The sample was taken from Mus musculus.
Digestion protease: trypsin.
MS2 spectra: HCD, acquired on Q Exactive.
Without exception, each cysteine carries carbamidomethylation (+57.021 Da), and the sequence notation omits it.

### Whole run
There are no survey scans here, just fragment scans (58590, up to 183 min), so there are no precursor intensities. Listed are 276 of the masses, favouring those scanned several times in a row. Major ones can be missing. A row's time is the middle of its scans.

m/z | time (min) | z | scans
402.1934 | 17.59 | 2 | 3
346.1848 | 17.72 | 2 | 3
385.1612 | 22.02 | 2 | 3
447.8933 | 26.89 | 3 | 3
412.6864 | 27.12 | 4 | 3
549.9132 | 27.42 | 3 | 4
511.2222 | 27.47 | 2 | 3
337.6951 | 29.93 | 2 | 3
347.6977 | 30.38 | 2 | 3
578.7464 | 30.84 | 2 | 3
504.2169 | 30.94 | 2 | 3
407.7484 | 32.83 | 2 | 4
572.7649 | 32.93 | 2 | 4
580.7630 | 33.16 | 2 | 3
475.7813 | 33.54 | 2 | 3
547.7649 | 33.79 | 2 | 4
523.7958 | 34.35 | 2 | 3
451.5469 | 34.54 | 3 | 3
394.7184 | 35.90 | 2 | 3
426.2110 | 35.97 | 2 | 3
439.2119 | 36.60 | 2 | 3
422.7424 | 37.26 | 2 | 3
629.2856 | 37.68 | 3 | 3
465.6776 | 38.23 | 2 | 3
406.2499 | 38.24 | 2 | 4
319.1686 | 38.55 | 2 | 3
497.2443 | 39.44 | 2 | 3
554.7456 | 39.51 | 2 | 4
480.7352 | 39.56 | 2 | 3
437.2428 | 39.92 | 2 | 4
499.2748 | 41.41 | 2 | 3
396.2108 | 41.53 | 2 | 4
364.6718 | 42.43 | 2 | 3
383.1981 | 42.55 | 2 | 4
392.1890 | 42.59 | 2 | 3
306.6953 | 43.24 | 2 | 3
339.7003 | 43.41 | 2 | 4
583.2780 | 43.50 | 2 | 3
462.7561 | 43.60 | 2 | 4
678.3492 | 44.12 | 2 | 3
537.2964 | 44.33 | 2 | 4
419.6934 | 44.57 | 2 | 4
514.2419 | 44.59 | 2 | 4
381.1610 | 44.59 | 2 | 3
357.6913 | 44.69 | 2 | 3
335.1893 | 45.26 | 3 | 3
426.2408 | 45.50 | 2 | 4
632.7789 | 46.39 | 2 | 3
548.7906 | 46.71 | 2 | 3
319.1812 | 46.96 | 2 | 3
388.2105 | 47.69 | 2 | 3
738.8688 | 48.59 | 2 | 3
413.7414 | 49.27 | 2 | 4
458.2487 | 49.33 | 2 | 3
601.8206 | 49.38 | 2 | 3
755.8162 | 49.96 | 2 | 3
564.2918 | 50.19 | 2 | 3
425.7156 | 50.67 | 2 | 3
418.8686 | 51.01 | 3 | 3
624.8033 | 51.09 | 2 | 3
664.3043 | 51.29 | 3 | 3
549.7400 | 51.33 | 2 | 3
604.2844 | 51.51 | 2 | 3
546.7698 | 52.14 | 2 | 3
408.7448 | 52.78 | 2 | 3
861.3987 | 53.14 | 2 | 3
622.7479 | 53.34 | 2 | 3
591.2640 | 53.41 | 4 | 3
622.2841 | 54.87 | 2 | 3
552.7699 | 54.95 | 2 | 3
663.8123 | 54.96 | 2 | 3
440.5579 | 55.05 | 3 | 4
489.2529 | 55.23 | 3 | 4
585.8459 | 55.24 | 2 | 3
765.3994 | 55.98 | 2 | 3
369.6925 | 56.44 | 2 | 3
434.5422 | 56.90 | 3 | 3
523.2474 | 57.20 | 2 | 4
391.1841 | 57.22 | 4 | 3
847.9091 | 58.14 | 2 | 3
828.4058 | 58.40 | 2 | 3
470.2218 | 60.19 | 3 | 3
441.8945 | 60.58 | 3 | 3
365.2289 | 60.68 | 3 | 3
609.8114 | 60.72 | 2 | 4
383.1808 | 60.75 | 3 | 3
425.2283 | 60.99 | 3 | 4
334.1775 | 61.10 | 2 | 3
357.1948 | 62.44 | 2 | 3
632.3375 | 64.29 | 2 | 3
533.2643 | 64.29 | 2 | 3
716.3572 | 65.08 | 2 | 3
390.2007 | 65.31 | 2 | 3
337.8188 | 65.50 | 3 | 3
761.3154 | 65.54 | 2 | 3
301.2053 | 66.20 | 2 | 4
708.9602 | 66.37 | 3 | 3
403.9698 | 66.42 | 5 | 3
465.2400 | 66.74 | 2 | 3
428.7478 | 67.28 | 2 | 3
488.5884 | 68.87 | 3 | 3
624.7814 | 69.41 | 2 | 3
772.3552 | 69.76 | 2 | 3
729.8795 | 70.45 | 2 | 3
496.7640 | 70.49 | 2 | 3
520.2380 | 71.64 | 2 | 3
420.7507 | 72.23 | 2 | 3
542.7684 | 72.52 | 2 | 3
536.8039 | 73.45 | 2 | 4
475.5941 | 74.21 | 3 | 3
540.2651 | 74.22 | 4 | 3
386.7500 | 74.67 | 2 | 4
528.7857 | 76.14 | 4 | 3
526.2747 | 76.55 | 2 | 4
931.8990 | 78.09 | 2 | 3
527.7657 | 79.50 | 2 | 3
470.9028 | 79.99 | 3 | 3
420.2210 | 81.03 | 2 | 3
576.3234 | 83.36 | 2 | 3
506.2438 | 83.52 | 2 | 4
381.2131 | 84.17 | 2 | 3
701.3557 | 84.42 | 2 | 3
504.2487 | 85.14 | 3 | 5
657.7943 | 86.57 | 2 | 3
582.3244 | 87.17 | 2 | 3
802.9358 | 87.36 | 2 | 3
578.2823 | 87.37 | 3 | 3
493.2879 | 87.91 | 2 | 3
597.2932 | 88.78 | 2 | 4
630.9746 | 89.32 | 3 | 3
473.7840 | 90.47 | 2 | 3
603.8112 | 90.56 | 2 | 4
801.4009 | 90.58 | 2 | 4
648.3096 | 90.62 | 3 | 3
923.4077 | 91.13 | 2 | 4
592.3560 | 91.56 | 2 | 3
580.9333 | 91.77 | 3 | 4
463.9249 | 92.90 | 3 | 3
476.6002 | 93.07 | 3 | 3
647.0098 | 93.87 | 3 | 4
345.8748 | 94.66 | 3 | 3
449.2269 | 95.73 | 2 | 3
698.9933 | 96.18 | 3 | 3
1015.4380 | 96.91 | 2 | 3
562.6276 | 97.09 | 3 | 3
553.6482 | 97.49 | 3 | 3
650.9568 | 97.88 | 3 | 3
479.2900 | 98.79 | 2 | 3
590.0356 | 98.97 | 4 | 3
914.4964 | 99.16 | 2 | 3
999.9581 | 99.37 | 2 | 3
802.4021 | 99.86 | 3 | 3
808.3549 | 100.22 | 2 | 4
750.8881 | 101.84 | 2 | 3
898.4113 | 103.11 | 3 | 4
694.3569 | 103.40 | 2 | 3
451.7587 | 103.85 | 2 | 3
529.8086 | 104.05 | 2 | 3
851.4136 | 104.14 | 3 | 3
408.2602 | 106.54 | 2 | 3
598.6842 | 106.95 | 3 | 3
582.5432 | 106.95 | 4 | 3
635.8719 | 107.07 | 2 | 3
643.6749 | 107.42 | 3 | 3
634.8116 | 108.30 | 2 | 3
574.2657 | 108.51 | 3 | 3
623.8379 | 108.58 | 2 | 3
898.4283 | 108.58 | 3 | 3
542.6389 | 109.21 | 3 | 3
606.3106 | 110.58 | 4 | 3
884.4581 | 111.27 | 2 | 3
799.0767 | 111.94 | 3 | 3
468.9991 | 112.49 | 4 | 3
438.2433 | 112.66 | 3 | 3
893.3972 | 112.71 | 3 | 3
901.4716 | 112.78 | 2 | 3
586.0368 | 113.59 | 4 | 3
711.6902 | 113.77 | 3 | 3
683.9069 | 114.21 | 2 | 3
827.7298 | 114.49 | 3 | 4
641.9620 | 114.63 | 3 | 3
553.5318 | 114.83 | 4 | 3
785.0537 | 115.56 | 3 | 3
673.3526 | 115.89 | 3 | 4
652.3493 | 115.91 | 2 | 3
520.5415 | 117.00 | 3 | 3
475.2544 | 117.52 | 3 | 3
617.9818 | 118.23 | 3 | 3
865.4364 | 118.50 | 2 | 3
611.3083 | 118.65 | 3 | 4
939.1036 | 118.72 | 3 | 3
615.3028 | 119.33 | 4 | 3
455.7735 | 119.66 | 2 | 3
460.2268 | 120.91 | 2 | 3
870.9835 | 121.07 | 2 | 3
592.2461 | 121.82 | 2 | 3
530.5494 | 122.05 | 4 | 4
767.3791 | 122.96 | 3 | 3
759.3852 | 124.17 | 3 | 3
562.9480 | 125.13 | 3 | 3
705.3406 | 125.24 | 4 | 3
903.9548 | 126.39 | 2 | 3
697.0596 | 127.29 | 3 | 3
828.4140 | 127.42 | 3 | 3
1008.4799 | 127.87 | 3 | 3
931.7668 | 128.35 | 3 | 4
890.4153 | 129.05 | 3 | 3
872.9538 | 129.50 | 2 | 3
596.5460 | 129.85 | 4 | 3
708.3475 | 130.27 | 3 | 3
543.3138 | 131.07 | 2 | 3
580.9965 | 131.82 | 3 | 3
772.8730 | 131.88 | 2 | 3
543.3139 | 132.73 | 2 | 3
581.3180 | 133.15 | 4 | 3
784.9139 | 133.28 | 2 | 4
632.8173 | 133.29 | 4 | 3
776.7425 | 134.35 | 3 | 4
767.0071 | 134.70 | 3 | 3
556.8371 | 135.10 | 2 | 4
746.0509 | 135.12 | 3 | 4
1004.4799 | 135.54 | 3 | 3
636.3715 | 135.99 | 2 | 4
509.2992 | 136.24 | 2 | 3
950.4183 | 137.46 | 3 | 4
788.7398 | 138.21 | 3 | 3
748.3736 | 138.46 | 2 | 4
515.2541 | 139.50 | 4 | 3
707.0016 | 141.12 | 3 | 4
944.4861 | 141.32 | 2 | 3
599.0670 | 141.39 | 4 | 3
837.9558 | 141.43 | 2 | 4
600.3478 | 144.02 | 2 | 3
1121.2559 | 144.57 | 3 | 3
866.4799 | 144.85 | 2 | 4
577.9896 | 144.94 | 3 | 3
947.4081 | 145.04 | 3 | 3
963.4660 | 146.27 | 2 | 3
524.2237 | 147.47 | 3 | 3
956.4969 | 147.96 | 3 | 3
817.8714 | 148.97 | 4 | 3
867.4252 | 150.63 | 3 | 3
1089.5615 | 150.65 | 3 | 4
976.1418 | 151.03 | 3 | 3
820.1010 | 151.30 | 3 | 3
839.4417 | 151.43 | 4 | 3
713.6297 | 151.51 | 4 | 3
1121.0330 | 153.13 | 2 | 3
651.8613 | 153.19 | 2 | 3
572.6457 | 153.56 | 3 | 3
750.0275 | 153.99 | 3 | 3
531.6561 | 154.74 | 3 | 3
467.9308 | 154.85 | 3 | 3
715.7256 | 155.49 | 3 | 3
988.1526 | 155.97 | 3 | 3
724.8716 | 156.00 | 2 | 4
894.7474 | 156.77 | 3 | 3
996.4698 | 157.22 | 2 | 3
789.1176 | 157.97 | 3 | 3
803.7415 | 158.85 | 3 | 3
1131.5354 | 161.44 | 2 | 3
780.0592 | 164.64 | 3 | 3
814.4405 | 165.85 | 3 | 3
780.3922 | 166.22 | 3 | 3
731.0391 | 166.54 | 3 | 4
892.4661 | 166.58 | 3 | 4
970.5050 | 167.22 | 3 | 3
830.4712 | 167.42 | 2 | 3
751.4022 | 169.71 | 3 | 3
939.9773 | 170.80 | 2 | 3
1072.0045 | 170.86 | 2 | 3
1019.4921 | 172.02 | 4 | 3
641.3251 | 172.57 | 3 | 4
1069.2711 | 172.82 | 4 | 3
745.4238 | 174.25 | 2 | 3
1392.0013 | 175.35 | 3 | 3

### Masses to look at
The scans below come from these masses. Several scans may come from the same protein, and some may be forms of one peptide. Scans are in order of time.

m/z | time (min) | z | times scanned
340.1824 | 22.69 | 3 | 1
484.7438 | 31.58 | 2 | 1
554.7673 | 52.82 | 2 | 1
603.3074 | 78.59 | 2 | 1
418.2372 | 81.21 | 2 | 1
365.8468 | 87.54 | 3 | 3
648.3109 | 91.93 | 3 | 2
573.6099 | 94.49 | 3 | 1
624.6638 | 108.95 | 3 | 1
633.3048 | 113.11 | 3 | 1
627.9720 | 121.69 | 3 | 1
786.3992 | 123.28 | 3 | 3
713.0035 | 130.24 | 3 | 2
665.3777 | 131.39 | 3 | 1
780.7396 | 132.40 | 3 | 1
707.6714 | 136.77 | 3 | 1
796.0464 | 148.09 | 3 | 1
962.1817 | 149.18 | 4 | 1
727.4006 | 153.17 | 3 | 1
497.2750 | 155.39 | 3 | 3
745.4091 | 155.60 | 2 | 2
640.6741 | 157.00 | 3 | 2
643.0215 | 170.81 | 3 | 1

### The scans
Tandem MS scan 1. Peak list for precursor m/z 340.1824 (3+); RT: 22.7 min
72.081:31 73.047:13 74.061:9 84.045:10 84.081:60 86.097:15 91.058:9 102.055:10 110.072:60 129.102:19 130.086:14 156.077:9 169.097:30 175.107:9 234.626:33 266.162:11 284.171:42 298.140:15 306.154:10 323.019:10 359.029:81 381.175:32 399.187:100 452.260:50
Ranking: {"PAETPAPAHK": "99%"}
Ion assignments: y1^2 = 74.061; immonium E-18 = 84.045; immonium K-17 = 84.081; immonium E = 102.055; immonium H = 110.072; y1-18 = 129.102; y1-17 = 130.086; b2 = 169.097; y2-18 = 266.162; y2 = 284.171; b3 = 298.140; internal-PAH = 306.154; b4-18 = 381.175; b4 = 399.187; y4 = 452.260

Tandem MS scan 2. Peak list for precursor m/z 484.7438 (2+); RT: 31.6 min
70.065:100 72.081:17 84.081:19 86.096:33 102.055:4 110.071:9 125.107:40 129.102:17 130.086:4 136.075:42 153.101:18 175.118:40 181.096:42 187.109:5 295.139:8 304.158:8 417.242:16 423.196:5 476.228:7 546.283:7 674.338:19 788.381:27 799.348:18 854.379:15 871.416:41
Ranking: {"FFQEELR": "98%"}
Ion assignments: immonium L/I = 86.096; immonium E = 102.055; y1 = 175.118; b2 = 295.139; y3 = 417.242; b3 = 423.196; precursor-17^2 = 476.228; y4 = 546.283; y5 = 674.338

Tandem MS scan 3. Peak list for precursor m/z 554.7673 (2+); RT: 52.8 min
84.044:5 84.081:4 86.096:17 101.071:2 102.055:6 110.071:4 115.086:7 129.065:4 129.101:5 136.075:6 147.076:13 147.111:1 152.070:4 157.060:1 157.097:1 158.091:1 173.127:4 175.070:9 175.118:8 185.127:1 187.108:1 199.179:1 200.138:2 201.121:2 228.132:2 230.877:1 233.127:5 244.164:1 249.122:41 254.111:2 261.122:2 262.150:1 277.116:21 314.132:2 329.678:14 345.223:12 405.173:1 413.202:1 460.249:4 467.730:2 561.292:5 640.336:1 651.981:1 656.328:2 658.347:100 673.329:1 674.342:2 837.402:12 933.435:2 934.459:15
Ranking: not identified

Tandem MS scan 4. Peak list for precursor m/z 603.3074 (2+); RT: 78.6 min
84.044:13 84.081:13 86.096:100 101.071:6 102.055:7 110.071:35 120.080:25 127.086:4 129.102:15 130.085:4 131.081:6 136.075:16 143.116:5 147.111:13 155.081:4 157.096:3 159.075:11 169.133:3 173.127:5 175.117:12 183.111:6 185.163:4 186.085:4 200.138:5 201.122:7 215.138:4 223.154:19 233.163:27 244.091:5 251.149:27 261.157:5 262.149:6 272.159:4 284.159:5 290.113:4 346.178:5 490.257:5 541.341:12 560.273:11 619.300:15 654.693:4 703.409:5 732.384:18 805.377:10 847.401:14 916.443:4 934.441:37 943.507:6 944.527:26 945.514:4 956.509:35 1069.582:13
Ranking: {"SAISDIEVESR": "90%"}
Ion assignments: immonium E-18 = 84.044; immonium L/I = 86.096; immonium E = 102.055; a2 = 131.081; b2 = 159.075; y1 = 175.117; y2 = 262.149; b3 = 272.159; y4 = 490.257; y5 = 619.300; y6 = 732.384; y8 = 934.441

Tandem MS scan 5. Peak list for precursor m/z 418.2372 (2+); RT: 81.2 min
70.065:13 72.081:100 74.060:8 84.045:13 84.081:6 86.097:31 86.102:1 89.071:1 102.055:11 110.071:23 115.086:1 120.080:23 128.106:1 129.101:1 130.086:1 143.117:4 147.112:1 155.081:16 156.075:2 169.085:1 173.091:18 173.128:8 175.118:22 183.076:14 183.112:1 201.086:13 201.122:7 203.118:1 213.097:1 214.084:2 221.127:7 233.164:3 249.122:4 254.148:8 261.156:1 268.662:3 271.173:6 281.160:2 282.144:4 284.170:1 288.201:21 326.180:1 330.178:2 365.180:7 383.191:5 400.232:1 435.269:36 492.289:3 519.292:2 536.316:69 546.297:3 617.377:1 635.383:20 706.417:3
Ranking: {"EAVTFLR": "99%"}
Ion assignments: immonium V = 72.081; immonium T = 74.060; immonium E-18 = 84.045; immonium L/I = 86.097; a1 = 102.055; immonium F = 120.080; a2 = 173.091; internal-VT-28 = 173.128; y1 = 175.118; b2-18 = 183.076; internal-VT-18 = 183.112; b2 = 201.086; internal-VT = 201.122; internal-TF-28 = 221.127; internal-FL-28 = 233.164; internal-TF = 249.122; internal-FL = 261.156; y4^2 = 268.662; y2-17 = 271.173; b3-18 = 282.144; y2 = 288.201; b4-18 = 383.191; y3 = 435.269; y4-17 = 519.292; y4 = 536.316; y5-18 = 617.377; y5 = 635.383; y6 = 706.417

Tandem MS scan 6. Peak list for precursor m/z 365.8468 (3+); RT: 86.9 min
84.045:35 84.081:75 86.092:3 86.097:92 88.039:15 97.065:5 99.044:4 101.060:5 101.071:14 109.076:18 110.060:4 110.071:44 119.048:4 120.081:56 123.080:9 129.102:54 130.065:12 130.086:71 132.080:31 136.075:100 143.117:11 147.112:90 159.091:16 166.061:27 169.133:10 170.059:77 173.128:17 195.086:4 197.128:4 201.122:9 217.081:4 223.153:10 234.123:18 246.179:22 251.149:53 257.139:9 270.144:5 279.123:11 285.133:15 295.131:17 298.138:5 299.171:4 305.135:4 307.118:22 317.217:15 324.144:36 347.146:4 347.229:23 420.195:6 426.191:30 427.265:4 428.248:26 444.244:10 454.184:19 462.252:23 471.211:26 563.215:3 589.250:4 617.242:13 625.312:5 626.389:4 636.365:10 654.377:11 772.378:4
Ranking: {"WHFYDTVK": "99%"}
Ion assignments: immonium K-17 = 84.081; immonium D = 88.039; immonium H = 110.071; immonium F = 120.081; y1-18 = 129.102; y1-17 = 130.086; immonium Y = 136.075; y1 = 147.112; immonium W = 159.091; y2 = 246.179; b2 = 324.144; y3 = 347.229; y4-18 = 444.244; y4 = 462.252; b3 = 471.211; y5 = 625.312; y6 = 772.378

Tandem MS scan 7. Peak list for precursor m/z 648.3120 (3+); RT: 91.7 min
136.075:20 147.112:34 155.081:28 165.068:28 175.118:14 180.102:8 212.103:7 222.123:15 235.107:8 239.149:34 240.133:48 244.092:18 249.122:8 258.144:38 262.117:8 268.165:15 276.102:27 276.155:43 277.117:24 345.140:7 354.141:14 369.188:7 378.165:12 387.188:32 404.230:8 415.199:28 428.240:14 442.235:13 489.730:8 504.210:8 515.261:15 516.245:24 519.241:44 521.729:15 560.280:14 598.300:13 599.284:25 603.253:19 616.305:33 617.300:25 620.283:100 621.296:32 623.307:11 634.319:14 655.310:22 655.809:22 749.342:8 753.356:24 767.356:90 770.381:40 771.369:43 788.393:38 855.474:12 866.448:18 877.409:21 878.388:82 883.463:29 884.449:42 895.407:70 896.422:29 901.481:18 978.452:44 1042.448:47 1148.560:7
Ranking: {"QKFETPGIM[Oxidation]QFTNEEK": "99%"}
Ion assignments: y1 = 147.112; internal-PG = 155.081; b2-18 = 239.149; b2-17 = 240.133; internal-NE = 244.092; internal-FT = 249.122; y2-18 = 258.144; internal-PGI = 268.165; internal-M[Oxidation]Q = 276.102; y2 = 276.155; internal-FE = 277.117; internal-TNE = 345.140; internal-FET = 378.165; y3-18 = 387.188; b3 = 404.230; internal-PGIM[Oxidation] = 415.199; b8-18^2 = 442.235; y8-64^2 = 489.730; b4-18 = 515.261; b4-17 = 516.245; y4 = 519.241; y8^2 = 521.729; y5-17 = 603.253; b5-18 = 616.305; b5-17 = 617.300; y5 = 620.283; y11-64^2 = 623.307; b5 = 634.319; y11^2 = 655.310; y11^2 iso1 = 655.809; y6-18 = 749.342; y6 = 767.356; b7-18 = 770.381; b7-17 = 771.369; b7 = 788.393; y7-18 = 877.409; y7-17 = 878.388; b8-18 = 883.463; b8-17 = 884.449; y7 = 895.407; b8 = 901.481; y8-64 = 978.452; y8 = 1042.448; y10-64 = 1148.560

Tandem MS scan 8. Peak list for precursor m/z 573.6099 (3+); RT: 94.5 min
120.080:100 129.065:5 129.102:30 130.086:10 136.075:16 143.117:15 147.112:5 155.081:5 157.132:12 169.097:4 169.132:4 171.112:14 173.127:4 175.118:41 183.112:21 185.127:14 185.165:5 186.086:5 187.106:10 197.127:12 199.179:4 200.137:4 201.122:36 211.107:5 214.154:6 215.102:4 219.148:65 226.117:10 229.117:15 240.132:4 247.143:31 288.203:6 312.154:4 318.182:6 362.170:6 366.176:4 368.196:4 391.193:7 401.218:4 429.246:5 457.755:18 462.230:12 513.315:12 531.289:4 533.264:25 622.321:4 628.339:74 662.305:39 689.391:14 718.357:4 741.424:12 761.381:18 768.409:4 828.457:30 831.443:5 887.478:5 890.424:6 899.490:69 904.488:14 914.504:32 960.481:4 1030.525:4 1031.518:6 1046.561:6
Ranking: {"EVGQSLSQEVEAASER": "99%"}
Ion assignments: y1 = 175.118; a2 = 201.122; b2-18 = 211.107; b2 = 229.117; y3 = 391.193; y4 = 462.230; y5 = 533.264; y6 = 662.305; y7 = 761.381; y8 = 890.424
Probably mixed in: VFASLPQVER (2+), giving b2 = 247.143; b3 = 318.182; y4 = 531.289; y5 = 628.339; y6 = 741.424; y7 = 828.457; y8 = 899.490; y9 = 1046.561

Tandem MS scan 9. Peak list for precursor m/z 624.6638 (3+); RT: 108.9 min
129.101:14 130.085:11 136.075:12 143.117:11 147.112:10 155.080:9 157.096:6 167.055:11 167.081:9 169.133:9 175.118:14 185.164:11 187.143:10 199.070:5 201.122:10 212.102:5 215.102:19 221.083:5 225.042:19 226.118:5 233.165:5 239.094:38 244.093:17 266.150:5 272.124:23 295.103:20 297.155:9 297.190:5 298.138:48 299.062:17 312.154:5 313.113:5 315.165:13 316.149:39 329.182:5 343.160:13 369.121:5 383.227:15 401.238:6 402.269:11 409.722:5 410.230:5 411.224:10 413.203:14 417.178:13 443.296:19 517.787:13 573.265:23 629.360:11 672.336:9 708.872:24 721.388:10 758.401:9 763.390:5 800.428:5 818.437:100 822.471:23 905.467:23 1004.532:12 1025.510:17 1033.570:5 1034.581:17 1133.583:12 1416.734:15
Ranking: {"VGDAIPSVEVFEGEPGK[Methyl]K": "85%"}
Ion assignments: a2 = 129.101; y1-17 = 130.085; y1 = 147.112; b2 = 157.096; internal-GDA = 244.093; b3 = 272.124; internal-PGK[Methyl] = 297.190; internal-SVE-18 = 298.138; a4 = 315.165; internal-SVE = 316.149; b4 = 343.160; internal-PSVE = 413.203; y4 = 443.296; y6 = 629.360; y13^2 = 708.872; b8-18 = 721.388; y7 = 758.401; y8 = 905.467; y9 = 1004.532; y10 = 1133.583; y13 = 1416.734

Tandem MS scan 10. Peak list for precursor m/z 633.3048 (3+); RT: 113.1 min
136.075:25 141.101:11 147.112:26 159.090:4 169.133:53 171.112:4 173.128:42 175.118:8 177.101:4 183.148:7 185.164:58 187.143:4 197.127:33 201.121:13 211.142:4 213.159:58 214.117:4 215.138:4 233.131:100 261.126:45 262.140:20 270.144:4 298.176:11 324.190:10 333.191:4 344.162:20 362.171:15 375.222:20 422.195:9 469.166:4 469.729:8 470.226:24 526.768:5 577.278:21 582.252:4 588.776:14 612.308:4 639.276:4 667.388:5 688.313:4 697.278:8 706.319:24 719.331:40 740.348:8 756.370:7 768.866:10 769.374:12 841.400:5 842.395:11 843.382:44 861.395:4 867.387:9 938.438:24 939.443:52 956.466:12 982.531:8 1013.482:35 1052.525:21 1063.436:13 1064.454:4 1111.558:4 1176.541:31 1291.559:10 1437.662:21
Ranking: {"M[Oxidation]LTVGGFYGLHESDLDK": "99%"}
Ion assignments: immonium Y = 136.075; y1 = 147.112; internal-GL = 171.112; internal-TV-28 = 173.128; internal-LT-28 = 187.143; b2-64 = 197.127; internal-TV = 201.121; internal-VGG = 214.117; internal-LT = 215.138; a2 = 233.131; b2 = 261.126; y2 = 262.140; b3-64 = 298.176; b3-18 = 344.162; b3 = 362.171; y3 = 375.222; y7^2 = 422.195; internal-HESD = 469.166; y8-18^2 = 469.729; y8-17^2 = 470.226; y5 = 577.278; y10^2 = 588.776; y6-18 = 688.313; y6 = 706.319; y13^2 = 719.331; y14^2 = 768.866; y14^2 iso1 = 769.374; y7 = 843.382; b16-18^2 = 867.387; y8-18 = 938.438; y8-17 = 939.443; y8 = 956.466; y9 = 1013.482; y10 = 1176.541; y13 = 1437.662

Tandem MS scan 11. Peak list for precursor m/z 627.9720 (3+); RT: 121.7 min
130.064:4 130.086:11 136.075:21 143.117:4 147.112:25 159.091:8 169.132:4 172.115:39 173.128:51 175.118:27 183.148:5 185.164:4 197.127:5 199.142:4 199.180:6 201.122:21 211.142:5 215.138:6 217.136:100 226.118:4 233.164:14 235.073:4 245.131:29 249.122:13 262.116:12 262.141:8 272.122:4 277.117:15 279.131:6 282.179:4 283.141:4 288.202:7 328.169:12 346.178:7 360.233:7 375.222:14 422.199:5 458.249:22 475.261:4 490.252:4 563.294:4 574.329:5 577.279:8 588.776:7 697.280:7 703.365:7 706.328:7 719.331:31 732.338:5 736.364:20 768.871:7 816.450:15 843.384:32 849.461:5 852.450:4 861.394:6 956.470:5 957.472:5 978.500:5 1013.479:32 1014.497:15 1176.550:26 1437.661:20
Against scan 10, the neutral mass is about 16.00 Da lighter. Recurring here: that scan's y7^2, y8, y9, y10, y10^2, y13, y13^2 and y14^2. Shifted by that mass: that scan's b2 to 245.131, b3 to 346.178.
Ranking: {"MLTVGGFYGLHESDLDK": "99%"}
Ion assignments: y1-17 = 130.086; immonium Y = 136.075; y1 = 147.112; internal-TV-28 = 173.128; internal-LT-18 = 197.127; internal-TV = 201.122; internal-LT = 215.138; a2 = 217.136; b2 = 245.131; internal-GGF = 262.116; y2 = 262.141; b3-18 = 328.169; b3 = 346.178; y3 = 375.222; y7^2 = 422.199; y4 = 490.252; y5 = 577.279; y10^2 = 588.776; y6 = 706.328; y13^2 = 719.331; y14^2 = 768.871; y7 = 843.384; y8 = 956.470; y8 iso1 = 957.472; y9 = 1013.479; y10 = 1176.550; y13 = 1437.661

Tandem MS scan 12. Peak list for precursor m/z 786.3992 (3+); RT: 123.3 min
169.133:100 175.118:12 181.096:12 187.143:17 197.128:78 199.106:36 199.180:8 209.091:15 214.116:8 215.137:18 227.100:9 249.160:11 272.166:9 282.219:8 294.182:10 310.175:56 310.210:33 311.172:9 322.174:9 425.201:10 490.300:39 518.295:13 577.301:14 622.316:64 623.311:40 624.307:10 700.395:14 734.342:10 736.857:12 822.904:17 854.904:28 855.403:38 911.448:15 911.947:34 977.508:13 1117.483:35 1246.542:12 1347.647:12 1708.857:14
Ranking: {"EPIPVLPTVHYNM[Oxidation]GGIPTN[Deamidated]YK": "70%", "EPIPVLPTVHYN[Deamidated]M[Oxidation]GGIPTNYK": "15%"}
The fragments leave the site open.
Ion assignments (top candidate): a2 = 199.106; b2-18 = 209.091; b2 = 227.100; y2 = 310.175; internal-IPV = 310.210; b3-18 = 322.174; y3 = 425.201; b5-18 = 518.295; y5 = 623.311; y15-64^2 = 822.904; y15^2 = 854.904; y15^2 iso1 = 855.403; y16^2 = 911.448

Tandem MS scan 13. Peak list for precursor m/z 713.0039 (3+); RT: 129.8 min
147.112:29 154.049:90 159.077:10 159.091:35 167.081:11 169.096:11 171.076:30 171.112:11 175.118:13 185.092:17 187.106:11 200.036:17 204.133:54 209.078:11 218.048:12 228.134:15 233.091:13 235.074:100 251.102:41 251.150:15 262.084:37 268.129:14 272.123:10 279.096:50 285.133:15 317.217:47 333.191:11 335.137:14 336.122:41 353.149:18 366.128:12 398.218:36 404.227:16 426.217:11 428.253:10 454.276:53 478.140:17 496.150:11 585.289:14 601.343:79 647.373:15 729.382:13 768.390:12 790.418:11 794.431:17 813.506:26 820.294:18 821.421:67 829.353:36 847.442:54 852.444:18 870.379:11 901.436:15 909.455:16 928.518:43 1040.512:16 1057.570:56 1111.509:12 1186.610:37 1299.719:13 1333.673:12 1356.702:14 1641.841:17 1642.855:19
Ranking: {"SM[Oxidation]TCPSTGLEEDVLFHIGK": "99%"}
Ion assignments: y1 = 147.112; internal-TG = 159.077; internal-PS-18 = 167.081; b2-64 = 171.076; internal-GL = 171.112; internal-PS = 185.092; y2-17 = 187.106; y2 = 204.133; b2 = 235.074; internal-HI = 251.150; internal-TC = 262.084; b3-64 = 272.123; internal-FH = 285.133; y3 = 317.217; b3 = 336.122; internal-LFH = 398.218; y4 = 454.276; b4-18 = 478.140; b4 = 496.150; y10-17^2 = 585.289; y5 = 601.343; y13^2 = 729.382; y7 = 813.506; b8-18 = 820.294; y15^2 = 821.421; y16^2 = 901.436; y8 = 928.518; y9 = 1057.570; y10 = 1186.610; y12 = 1356.702; y15 = 1641.841; y15 iso1 = 1642.855

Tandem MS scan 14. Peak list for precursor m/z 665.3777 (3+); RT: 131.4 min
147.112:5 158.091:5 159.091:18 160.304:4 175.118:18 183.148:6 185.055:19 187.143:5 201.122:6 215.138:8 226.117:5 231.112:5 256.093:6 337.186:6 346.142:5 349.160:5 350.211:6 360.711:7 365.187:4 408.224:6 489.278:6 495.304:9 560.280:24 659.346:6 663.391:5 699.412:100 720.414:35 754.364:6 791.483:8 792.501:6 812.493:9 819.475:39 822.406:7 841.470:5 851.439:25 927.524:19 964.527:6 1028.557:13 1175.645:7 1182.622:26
Ranking: {"RVAPAPAGVFTDIPISNIR": "99%"}
Ion assignments: y1-17 = 158.091; y1 = 175.118; internal-IS = 201.122; internal-PAG = 226.117; internal-APAP = 337.186; y6^2 = 350.211; b8^2 = 360.711; y4 = 489.278; b5 = 495.304; b7 = 663.391; y6 = 699.412; b8 = 720.414; a9 = 791.483; y7 = 812.493; b9 = 819.475; y8 = 927.524; y9 = 1028.557; y10 = 1175.645; b12 = 1182.622

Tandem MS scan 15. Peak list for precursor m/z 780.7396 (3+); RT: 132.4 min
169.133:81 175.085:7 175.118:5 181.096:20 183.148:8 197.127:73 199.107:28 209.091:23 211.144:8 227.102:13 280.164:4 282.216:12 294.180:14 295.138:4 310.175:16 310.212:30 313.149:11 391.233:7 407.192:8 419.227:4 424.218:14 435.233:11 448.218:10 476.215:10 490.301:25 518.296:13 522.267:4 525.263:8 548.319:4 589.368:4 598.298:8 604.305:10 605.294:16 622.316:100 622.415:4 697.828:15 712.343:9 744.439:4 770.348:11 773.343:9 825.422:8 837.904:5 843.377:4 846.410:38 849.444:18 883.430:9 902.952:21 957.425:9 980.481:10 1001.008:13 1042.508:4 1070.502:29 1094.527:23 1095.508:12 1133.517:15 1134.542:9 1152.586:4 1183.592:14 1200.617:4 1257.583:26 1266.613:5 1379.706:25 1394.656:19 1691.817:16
Ranking: {"EPIPVLPTVHYNMGGIPTNYK": "99%"}
Ion assignments: internal-PV-28 = 169.133; internal-PI-28 = 183.148; internal-PV = 197.127; a2 = 199.107; b2-18 = 209.091; internal-PI = 211.144; b2 = 227.102; internal-PTN-18 = 295.138; y2 = 310.175; internal-IPV = 310.212; internal-PTN = 313.149; y3-17 = 407.192; b4-18 = 419.227; y3 = 424.218; internal-PTVH = 435.233; internal-PTNY = 476.215; b5-18 = 518.296; y4 = 525.263; internal-PTVHY = 598.298; y5-18 = 604.305; y5-17 = 605.294; y5 = 622.316; y12^2 = 697.828; internal-PTVHYN = 712.343; y15-17^2 = 837.904; y15^2 = 846.410; y8 = 849.444; y16^2 = 902.952; y9 = 980.481; y18^2 = 1001.008; y10 = 1094.527; y11 = 1257.583; y12 = 1394.656; y15 = 1691.817

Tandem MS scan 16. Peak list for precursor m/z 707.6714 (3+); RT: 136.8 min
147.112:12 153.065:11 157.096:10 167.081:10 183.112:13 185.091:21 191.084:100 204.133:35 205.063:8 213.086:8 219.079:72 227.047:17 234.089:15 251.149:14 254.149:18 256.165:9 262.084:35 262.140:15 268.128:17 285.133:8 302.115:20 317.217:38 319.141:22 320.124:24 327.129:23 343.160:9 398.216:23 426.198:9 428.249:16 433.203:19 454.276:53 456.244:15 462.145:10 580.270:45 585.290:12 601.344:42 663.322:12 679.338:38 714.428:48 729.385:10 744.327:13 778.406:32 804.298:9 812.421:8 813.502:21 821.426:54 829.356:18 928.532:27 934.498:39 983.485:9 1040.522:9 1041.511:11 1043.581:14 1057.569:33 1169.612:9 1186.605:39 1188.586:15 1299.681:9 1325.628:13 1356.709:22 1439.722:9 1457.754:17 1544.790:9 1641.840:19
Compared with scan 13, the neutral mass is about 16.00 Da lighter. Shared peaks include scan 13's y5, y7, y9, y10, y12, y13^2, y15 and y15^2. Shifted by that mass: scan 13's b2 to 219.079, b3 to 320.124.
Ranking: {"SMTCPSTGLEEDVLFHIGK": "99%"}
Ion assignments: y1 = 147.112; internal-PS-28 = 157.096; internal-PS-18 = 167.081; internal-PS = 185.091; a2 = 191.084; y2 = 204.133; b2 = 219.079; internal-TC-28 = 234.089; internal-HI = 251.149; internal-TC = 262.084; internal-FH = 285.133; b3-18 = 302.115; y3 = 317.217; b3 = 320.124; internal-PSTG = 343.160; internal-LFH = 398.216; y4 = 454.276; internal-PSTGL = 456.244; b4-18 = 462.145; y10-17^2 = 585.290; y5 = 601.344; y6 = 714.428; y13^2 = 729.385; b8-18 = 804.298; y15-18^2 = 812.421; y7 = 813.502; y15^2 = 821.426; y9 = 1057.569; y10 = 1186.605; y11 = 1299.681; y12 = 1356.709; y13 = 1457.754; y14 = 1544.790; y15 = 1641.840
Probably mixed in: GM[Oxidation]SLNLEPDNVGVVVFGNDK (3+), giving b2 = 205.063; y2 = 262.140; y4 = 433.203; y5 = 580.270; y6 = 679.338; y7 = 778.406; y9 = 934.498

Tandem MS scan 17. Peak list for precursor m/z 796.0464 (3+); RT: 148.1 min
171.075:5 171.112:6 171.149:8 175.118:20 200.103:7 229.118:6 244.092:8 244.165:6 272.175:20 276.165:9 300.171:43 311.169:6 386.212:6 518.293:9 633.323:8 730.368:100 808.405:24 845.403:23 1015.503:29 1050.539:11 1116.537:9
Ranking: {"LWVSYFSGDSQTGLDPDLETR": "90%"}
Ion assignments: internal-GL = 171.112; y1 = 175.118; internal-LD = 229.118; a2 = 272.175; y2 = 276.165; b2 = 300.171; y4 = 518.293; y5 = 633.323; y6 = 730.368; y7 = 845.403; y9 = 1015.503; y10 = 1116.537

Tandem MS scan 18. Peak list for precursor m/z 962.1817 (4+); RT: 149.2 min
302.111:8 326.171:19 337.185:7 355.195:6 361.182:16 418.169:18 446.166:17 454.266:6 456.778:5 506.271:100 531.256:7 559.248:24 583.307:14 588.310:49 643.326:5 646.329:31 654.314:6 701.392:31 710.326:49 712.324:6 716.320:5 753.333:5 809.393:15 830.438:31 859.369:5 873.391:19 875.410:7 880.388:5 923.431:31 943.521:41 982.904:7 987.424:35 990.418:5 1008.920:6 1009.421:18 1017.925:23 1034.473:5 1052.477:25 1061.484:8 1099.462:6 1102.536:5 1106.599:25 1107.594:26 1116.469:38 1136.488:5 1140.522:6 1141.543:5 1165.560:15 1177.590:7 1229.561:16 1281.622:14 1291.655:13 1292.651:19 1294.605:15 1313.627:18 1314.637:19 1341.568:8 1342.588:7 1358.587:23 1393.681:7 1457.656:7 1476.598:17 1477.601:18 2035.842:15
Ranking: {"GSDWLGDQDAIHYM[Oxidation]TEQAPASVVELENYGM[Oxidation]PFSR": "90%"}
Ion assignments: internal-PASV = 355.195; a4 = 418.169; b4 = 446.166; internal-PASVV = 454.266; y4 = 506.271; a5 = 531.256; b5 = 559.248; internal-PASVVE = 583.307; y6-64 = 646.329; y6 = 710.326; y7-64 = 809.393; b8 = 859.369; y7 = 873.391; y8-64 = 923.431; y8 = 987.424; b18-18^2 = 1008.920; b18-17^2 = 1009.421; b18^2 = 1017.925; y9-64 = 1052.477; y19-18^2 = 1061.484; y9-17 = 1099.462; y9 = 1116.469; b21-18^2 = 1136.488; y10-64 = 1165.560; y10 = 1229.561; y11-64 = 1294.605; y11-17 = 1341.568; y11 = 1358.587; y12 = 1457.656
Probably mixed in: EQPLDEEM[Oxidation]KEAFQNAYLELGGLGER (3+), giving y3 = 361.182; y6 = 588.310; y7 = 701.392; y8 = 830.438; y9 = 943.521; y12 = 1291.655

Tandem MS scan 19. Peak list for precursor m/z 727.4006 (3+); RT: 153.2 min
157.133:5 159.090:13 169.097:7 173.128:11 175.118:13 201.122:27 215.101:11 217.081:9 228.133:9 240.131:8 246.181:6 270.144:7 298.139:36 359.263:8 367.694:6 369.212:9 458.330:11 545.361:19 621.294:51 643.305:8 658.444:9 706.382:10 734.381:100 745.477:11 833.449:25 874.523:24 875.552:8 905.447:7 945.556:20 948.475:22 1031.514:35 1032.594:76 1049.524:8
Ranking: {"HSEGPLIVDTVSAESLSVLVK": "99%"}
Ion assignments: internal-TV-28 = 173.128; internal-TV = 201.122; internal-VD = 215.101; internal-SE = 217.081; y2 = 246.181; y3 = 359.263; b7^2 = 367.694; y4 = 458.330; y5 = 545.361; b6 = 621.294; y6 = 658.444; a7 = 706.382; b7 = 734.381; y7 = 745.477; b8 = 833.449; y8 = 874.523; y9 = 945.556; b9 = 948.475; b10-18 = 1031.514; y10 = 1032.594; b10 = 1049.524

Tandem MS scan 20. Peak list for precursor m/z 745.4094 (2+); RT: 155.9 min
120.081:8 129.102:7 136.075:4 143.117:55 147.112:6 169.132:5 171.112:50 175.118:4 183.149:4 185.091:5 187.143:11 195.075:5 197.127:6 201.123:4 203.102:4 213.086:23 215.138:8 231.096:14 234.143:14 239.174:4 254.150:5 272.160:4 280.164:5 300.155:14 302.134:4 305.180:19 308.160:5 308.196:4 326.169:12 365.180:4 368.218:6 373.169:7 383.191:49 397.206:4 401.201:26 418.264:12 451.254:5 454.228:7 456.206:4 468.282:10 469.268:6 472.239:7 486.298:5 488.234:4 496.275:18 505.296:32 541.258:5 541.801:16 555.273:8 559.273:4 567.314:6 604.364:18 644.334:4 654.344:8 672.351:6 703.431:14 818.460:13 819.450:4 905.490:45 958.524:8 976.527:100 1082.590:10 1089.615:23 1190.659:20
Ranking: {"GLETIASDVVSLASK": "99%"}
Ion assignments: y1-18 = 129.102; a2 = 143.117; y1 = 147.112; b2 = 171.112; internal-TI-28 = 187.143; internal-TI-18 = 197.127; internal-SL = 201.123; internal-ET-28 = 203.102; internal-ET-18 = 213.086; internal-TI = 215.138; internal-ET = 231.096; y2 = 234.143; a3 = 272.160; b3 = 300.155; internal-SDV = 302.134; y3 = 305.180; internal-ASDV = 373.169; b4-18 = 383.191; b4 = 401.201; y4 = 418.264; b5-18 = 496.275; y5 = 505.296; b6-18 = 567.314; y6 = 604.364; b7-18 = 654.344; b7 = 672.351; y7 = 703.431; y8 = 818.460; y9 = 905.490; y10-18 = 958.524; y10 = 976.527; y11 = 1089.615; y12 = 1190.659

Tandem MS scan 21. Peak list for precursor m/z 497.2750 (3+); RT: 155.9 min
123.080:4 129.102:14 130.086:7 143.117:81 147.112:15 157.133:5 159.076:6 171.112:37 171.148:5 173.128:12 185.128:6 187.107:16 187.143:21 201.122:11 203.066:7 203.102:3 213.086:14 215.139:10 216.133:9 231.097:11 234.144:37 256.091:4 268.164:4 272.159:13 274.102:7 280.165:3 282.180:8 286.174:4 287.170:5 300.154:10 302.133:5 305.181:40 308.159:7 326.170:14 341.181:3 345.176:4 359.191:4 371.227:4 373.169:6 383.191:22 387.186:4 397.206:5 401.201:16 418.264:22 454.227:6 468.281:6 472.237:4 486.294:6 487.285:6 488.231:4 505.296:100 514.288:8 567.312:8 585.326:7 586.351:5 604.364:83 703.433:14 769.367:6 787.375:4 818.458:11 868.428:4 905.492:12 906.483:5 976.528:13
The same neutral mass as scan 20, in a different charge state and at about the same time. Shared peaks include scan 20's y3, y4, y5, y6, y7, y8, y9 and y10.
Ranking: {"GLETIASDVVSLASK": "99%"}
Ion assignments: y1-18 = 129.102; y1-17 = 130.086; a2 = 143.117; y1 = 147.112; internal-IA-28 = 157.133; internal-AS = 159.076; b2 = 171.112; internal-IA = 185.128; internal-VS = 187.107; internal-TI-28 = 187.143; y4-17^2 = 201.122; internal-SD = 203.066; internal-ET-28 = 203.102; internal-ET-18 = 213.086; internal-TI = 215.139; y2-18 = 216.133; internal-ET = 231.097; y2 = 234.144; internal-ASD-18 = 256.091; internal-TIA-18 = 268.164; a3 = 272.159; internal-ASD = 274.102; internal-TIA = 286.174; y3-18 = 287.170; b3 = 300.154; internal-SDV = 302.133; y3 = 305.181; internal-SLAS = 359.191; internal-VSLA = 371.227; internal-ASDV = 373.169; b4-18 = 383.191; internal-IASD = 387.186; b4 = 401.201; y4 = 418.264; a5 = 486.294; y5-18 = 487.285; y5 = 505.296; b5 = 514.288; b6-18 = 567.312; b6 = 585.326; y6-18 = 586.351; y6 = 604.364; y7 = 703.433; b8-18 = 769.367; b8 = 787.375; y8 = 818.458; y9 = 905.492; y10 = 976.528

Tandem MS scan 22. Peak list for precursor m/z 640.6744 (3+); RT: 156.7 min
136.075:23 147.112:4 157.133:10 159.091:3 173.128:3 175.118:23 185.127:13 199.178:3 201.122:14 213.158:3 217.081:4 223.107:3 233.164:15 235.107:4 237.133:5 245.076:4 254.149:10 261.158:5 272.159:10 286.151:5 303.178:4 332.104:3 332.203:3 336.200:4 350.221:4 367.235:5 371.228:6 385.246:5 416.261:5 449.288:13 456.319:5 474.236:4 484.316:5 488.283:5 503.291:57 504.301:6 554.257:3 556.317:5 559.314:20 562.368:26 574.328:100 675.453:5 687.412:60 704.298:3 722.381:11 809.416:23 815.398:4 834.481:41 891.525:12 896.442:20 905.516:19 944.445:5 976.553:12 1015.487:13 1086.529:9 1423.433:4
Ranking: {"IASLVSEDEAAFLASLQR": "99%"}
Ion assignments: a2 = 157.133; internal-SL-28 = 173.128; y1 = 175.118; b2 = 185.127; internal-SL = 201.122; internal-LV = 213.158; internal-SE = 217.081; internal-FL-28 = 233.164; internal-ED = 245.076; b3-18 = 254.149; internal-FL = 261.158; b3 = 272.159; y2-17 = 286.151; y2 = 303.178; b4-18 = 367.235; internal-ASLV = 371.228; b4 = 385.246; y3 = 416.261; a5 = 456.319; b5 = 484.316; y4 = 503.291; y5-18 = 556.317; y5 = 574.328; y6 = 687.412; y7 = 834.481; y8 = 905.516; b9 = 944.445; y9 = 976.553; b10 = 1015.487; b11 = 1086.529

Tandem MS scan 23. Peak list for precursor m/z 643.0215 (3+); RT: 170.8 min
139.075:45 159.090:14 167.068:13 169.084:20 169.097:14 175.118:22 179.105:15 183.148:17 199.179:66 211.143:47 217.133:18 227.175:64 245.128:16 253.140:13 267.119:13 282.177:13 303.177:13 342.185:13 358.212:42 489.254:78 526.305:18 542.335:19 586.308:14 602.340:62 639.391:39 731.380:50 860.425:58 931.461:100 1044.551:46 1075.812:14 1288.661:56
Ranking: {"LLAPLMPFLAEELWQR": "99%"}
Ion assignments: immonium W = 159.090; internal-AP = 169.097; y1 = 175.118; internal-PL-28 = 183.148; a2 = 199.179; internal-PL = 211.143; b2 = 227.175; y3^2 = 245.128; y2 = 303.177; internal-PLM = 342.185; internal-PFL = 358.212; y3 = 489.254; internal-PLMPF = 586.308; y4 = 602.340; b6 = 639.391; y5 = 731.380; y6 = 860.425; y7 = 931.461; y8 = 1044.551; y10 = 1288.661

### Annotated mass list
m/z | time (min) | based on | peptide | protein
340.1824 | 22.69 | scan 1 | PAETPAPAHK | Dlst
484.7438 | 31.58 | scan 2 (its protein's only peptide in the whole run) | FFQEELR | Zfp941 (rests on one peptide)
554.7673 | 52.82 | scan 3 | unassigned | -
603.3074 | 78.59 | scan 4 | SAISDIEVESR | Vars2
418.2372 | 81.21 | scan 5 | EAVTFLR | Dlst
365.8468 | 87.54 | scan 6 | WHFYDTVK | Sdha
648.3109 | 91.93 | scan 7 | QKFETPGIM[Oxidation]QFTNEEK | Ogdh
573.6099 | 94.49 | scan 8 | EVGQSLSQEVEAASER | Aars2
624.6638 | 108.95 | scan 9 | VGDAIPSVEVFEGEPGK[Methyl]K | Prdx5
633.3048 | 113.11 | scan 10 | M[Oxidation]LTVGGFYGLHESDLDK | a variant or close relative of Ogdh
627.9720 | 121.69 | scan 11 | MLTVGGFYGLHESDLDK | a variant or close relative of Ogdh
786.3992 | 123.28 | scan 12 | EPIPVLPTVHYNM[Oxidation]GGIPTN[Deamidated]YK (site uncertain) | Sdha
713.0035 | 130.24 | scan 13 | SM[Oxidation]TCPSTGLEEDVLFHIGK | Ogdh
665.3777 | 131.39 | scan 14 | RVAPAPAGVFTDIPISNIR | Dlat
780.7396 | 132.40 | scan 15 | EPIPVLPTVHYNMGGIPTNYK | Sdha
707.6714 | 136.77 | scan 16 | SMTCPSTGLEEDVLFHIGK | Ogdh
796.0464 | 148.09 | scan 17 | LWVSYFSGDSQTGLDPDLETR | Aars2
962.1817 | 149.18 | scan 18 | GSDWLGDQDAIHYM[Oxidation]TEQAPASVVELENYGM[Oxidation]PFSR | Sdha
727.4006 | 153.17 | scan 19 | HSEGPLIVDTVSAESLSVLVK | Aars2
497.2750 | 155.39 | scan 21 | GLETIASDVVSLASK | Dlat
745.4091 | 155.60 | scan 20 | GLETIASDVVSLASK | Dlat
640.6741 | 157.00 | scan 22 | IASLVSEDEAAFLASLQR | Aars2
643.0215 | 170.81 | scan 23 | LLAPLMPFLAEELWQR | Vars2

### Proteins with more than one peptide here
- Scans 1 and 5: 2 peptides of Dihydrolipoyllysine-residue succinyltransferase component of 2-oxoglutarate dehydrogenase complex, mitochondrial (Dlst, Q9D2G2). These scans cover residues 156-165 and 432-438 of its 454 residues.
- Scans 4 and 23: 2 peptides of Valine--tRNA ligase, mitochondrial (Vars2, Q3U2A8). These scans cover residues 285-295 and 853-868 of its 1060 residues.
- Scans 6, 12, 15 and 18: 3 peptides of Succinate dehydrogenase [ubiquinone] flavoprotein subunit, mitochondrial (Sdha, Q8K2B3). These scans cover residues 121-162 and 398-418 of its 664 residues.
- Scans 7, 10, 11, 13 and 16: 3 peptides of 2-oxoglutarate dehydrogenase complex component E1 (Ogdh, Q60597) or of its close relatives.
- Scans 8, 17, 19 and 22: 4 peptides of Alanine--tRNA ligase, mitochondrial (Aars2, Q14CH7). These scans cover residues 162-182, 392-409, 786-801 and 873-893 of its 980 residues.
- Scans 14, 20 and 21: 2 peptides of Dihydrolipoyllysine-residue acetyltransferase component of pyruvate dehydrogenase complex, mitochondrial (Dlat, Q8BMF4). These scans cover residues 406-424 and 528-542 of its 642 residues.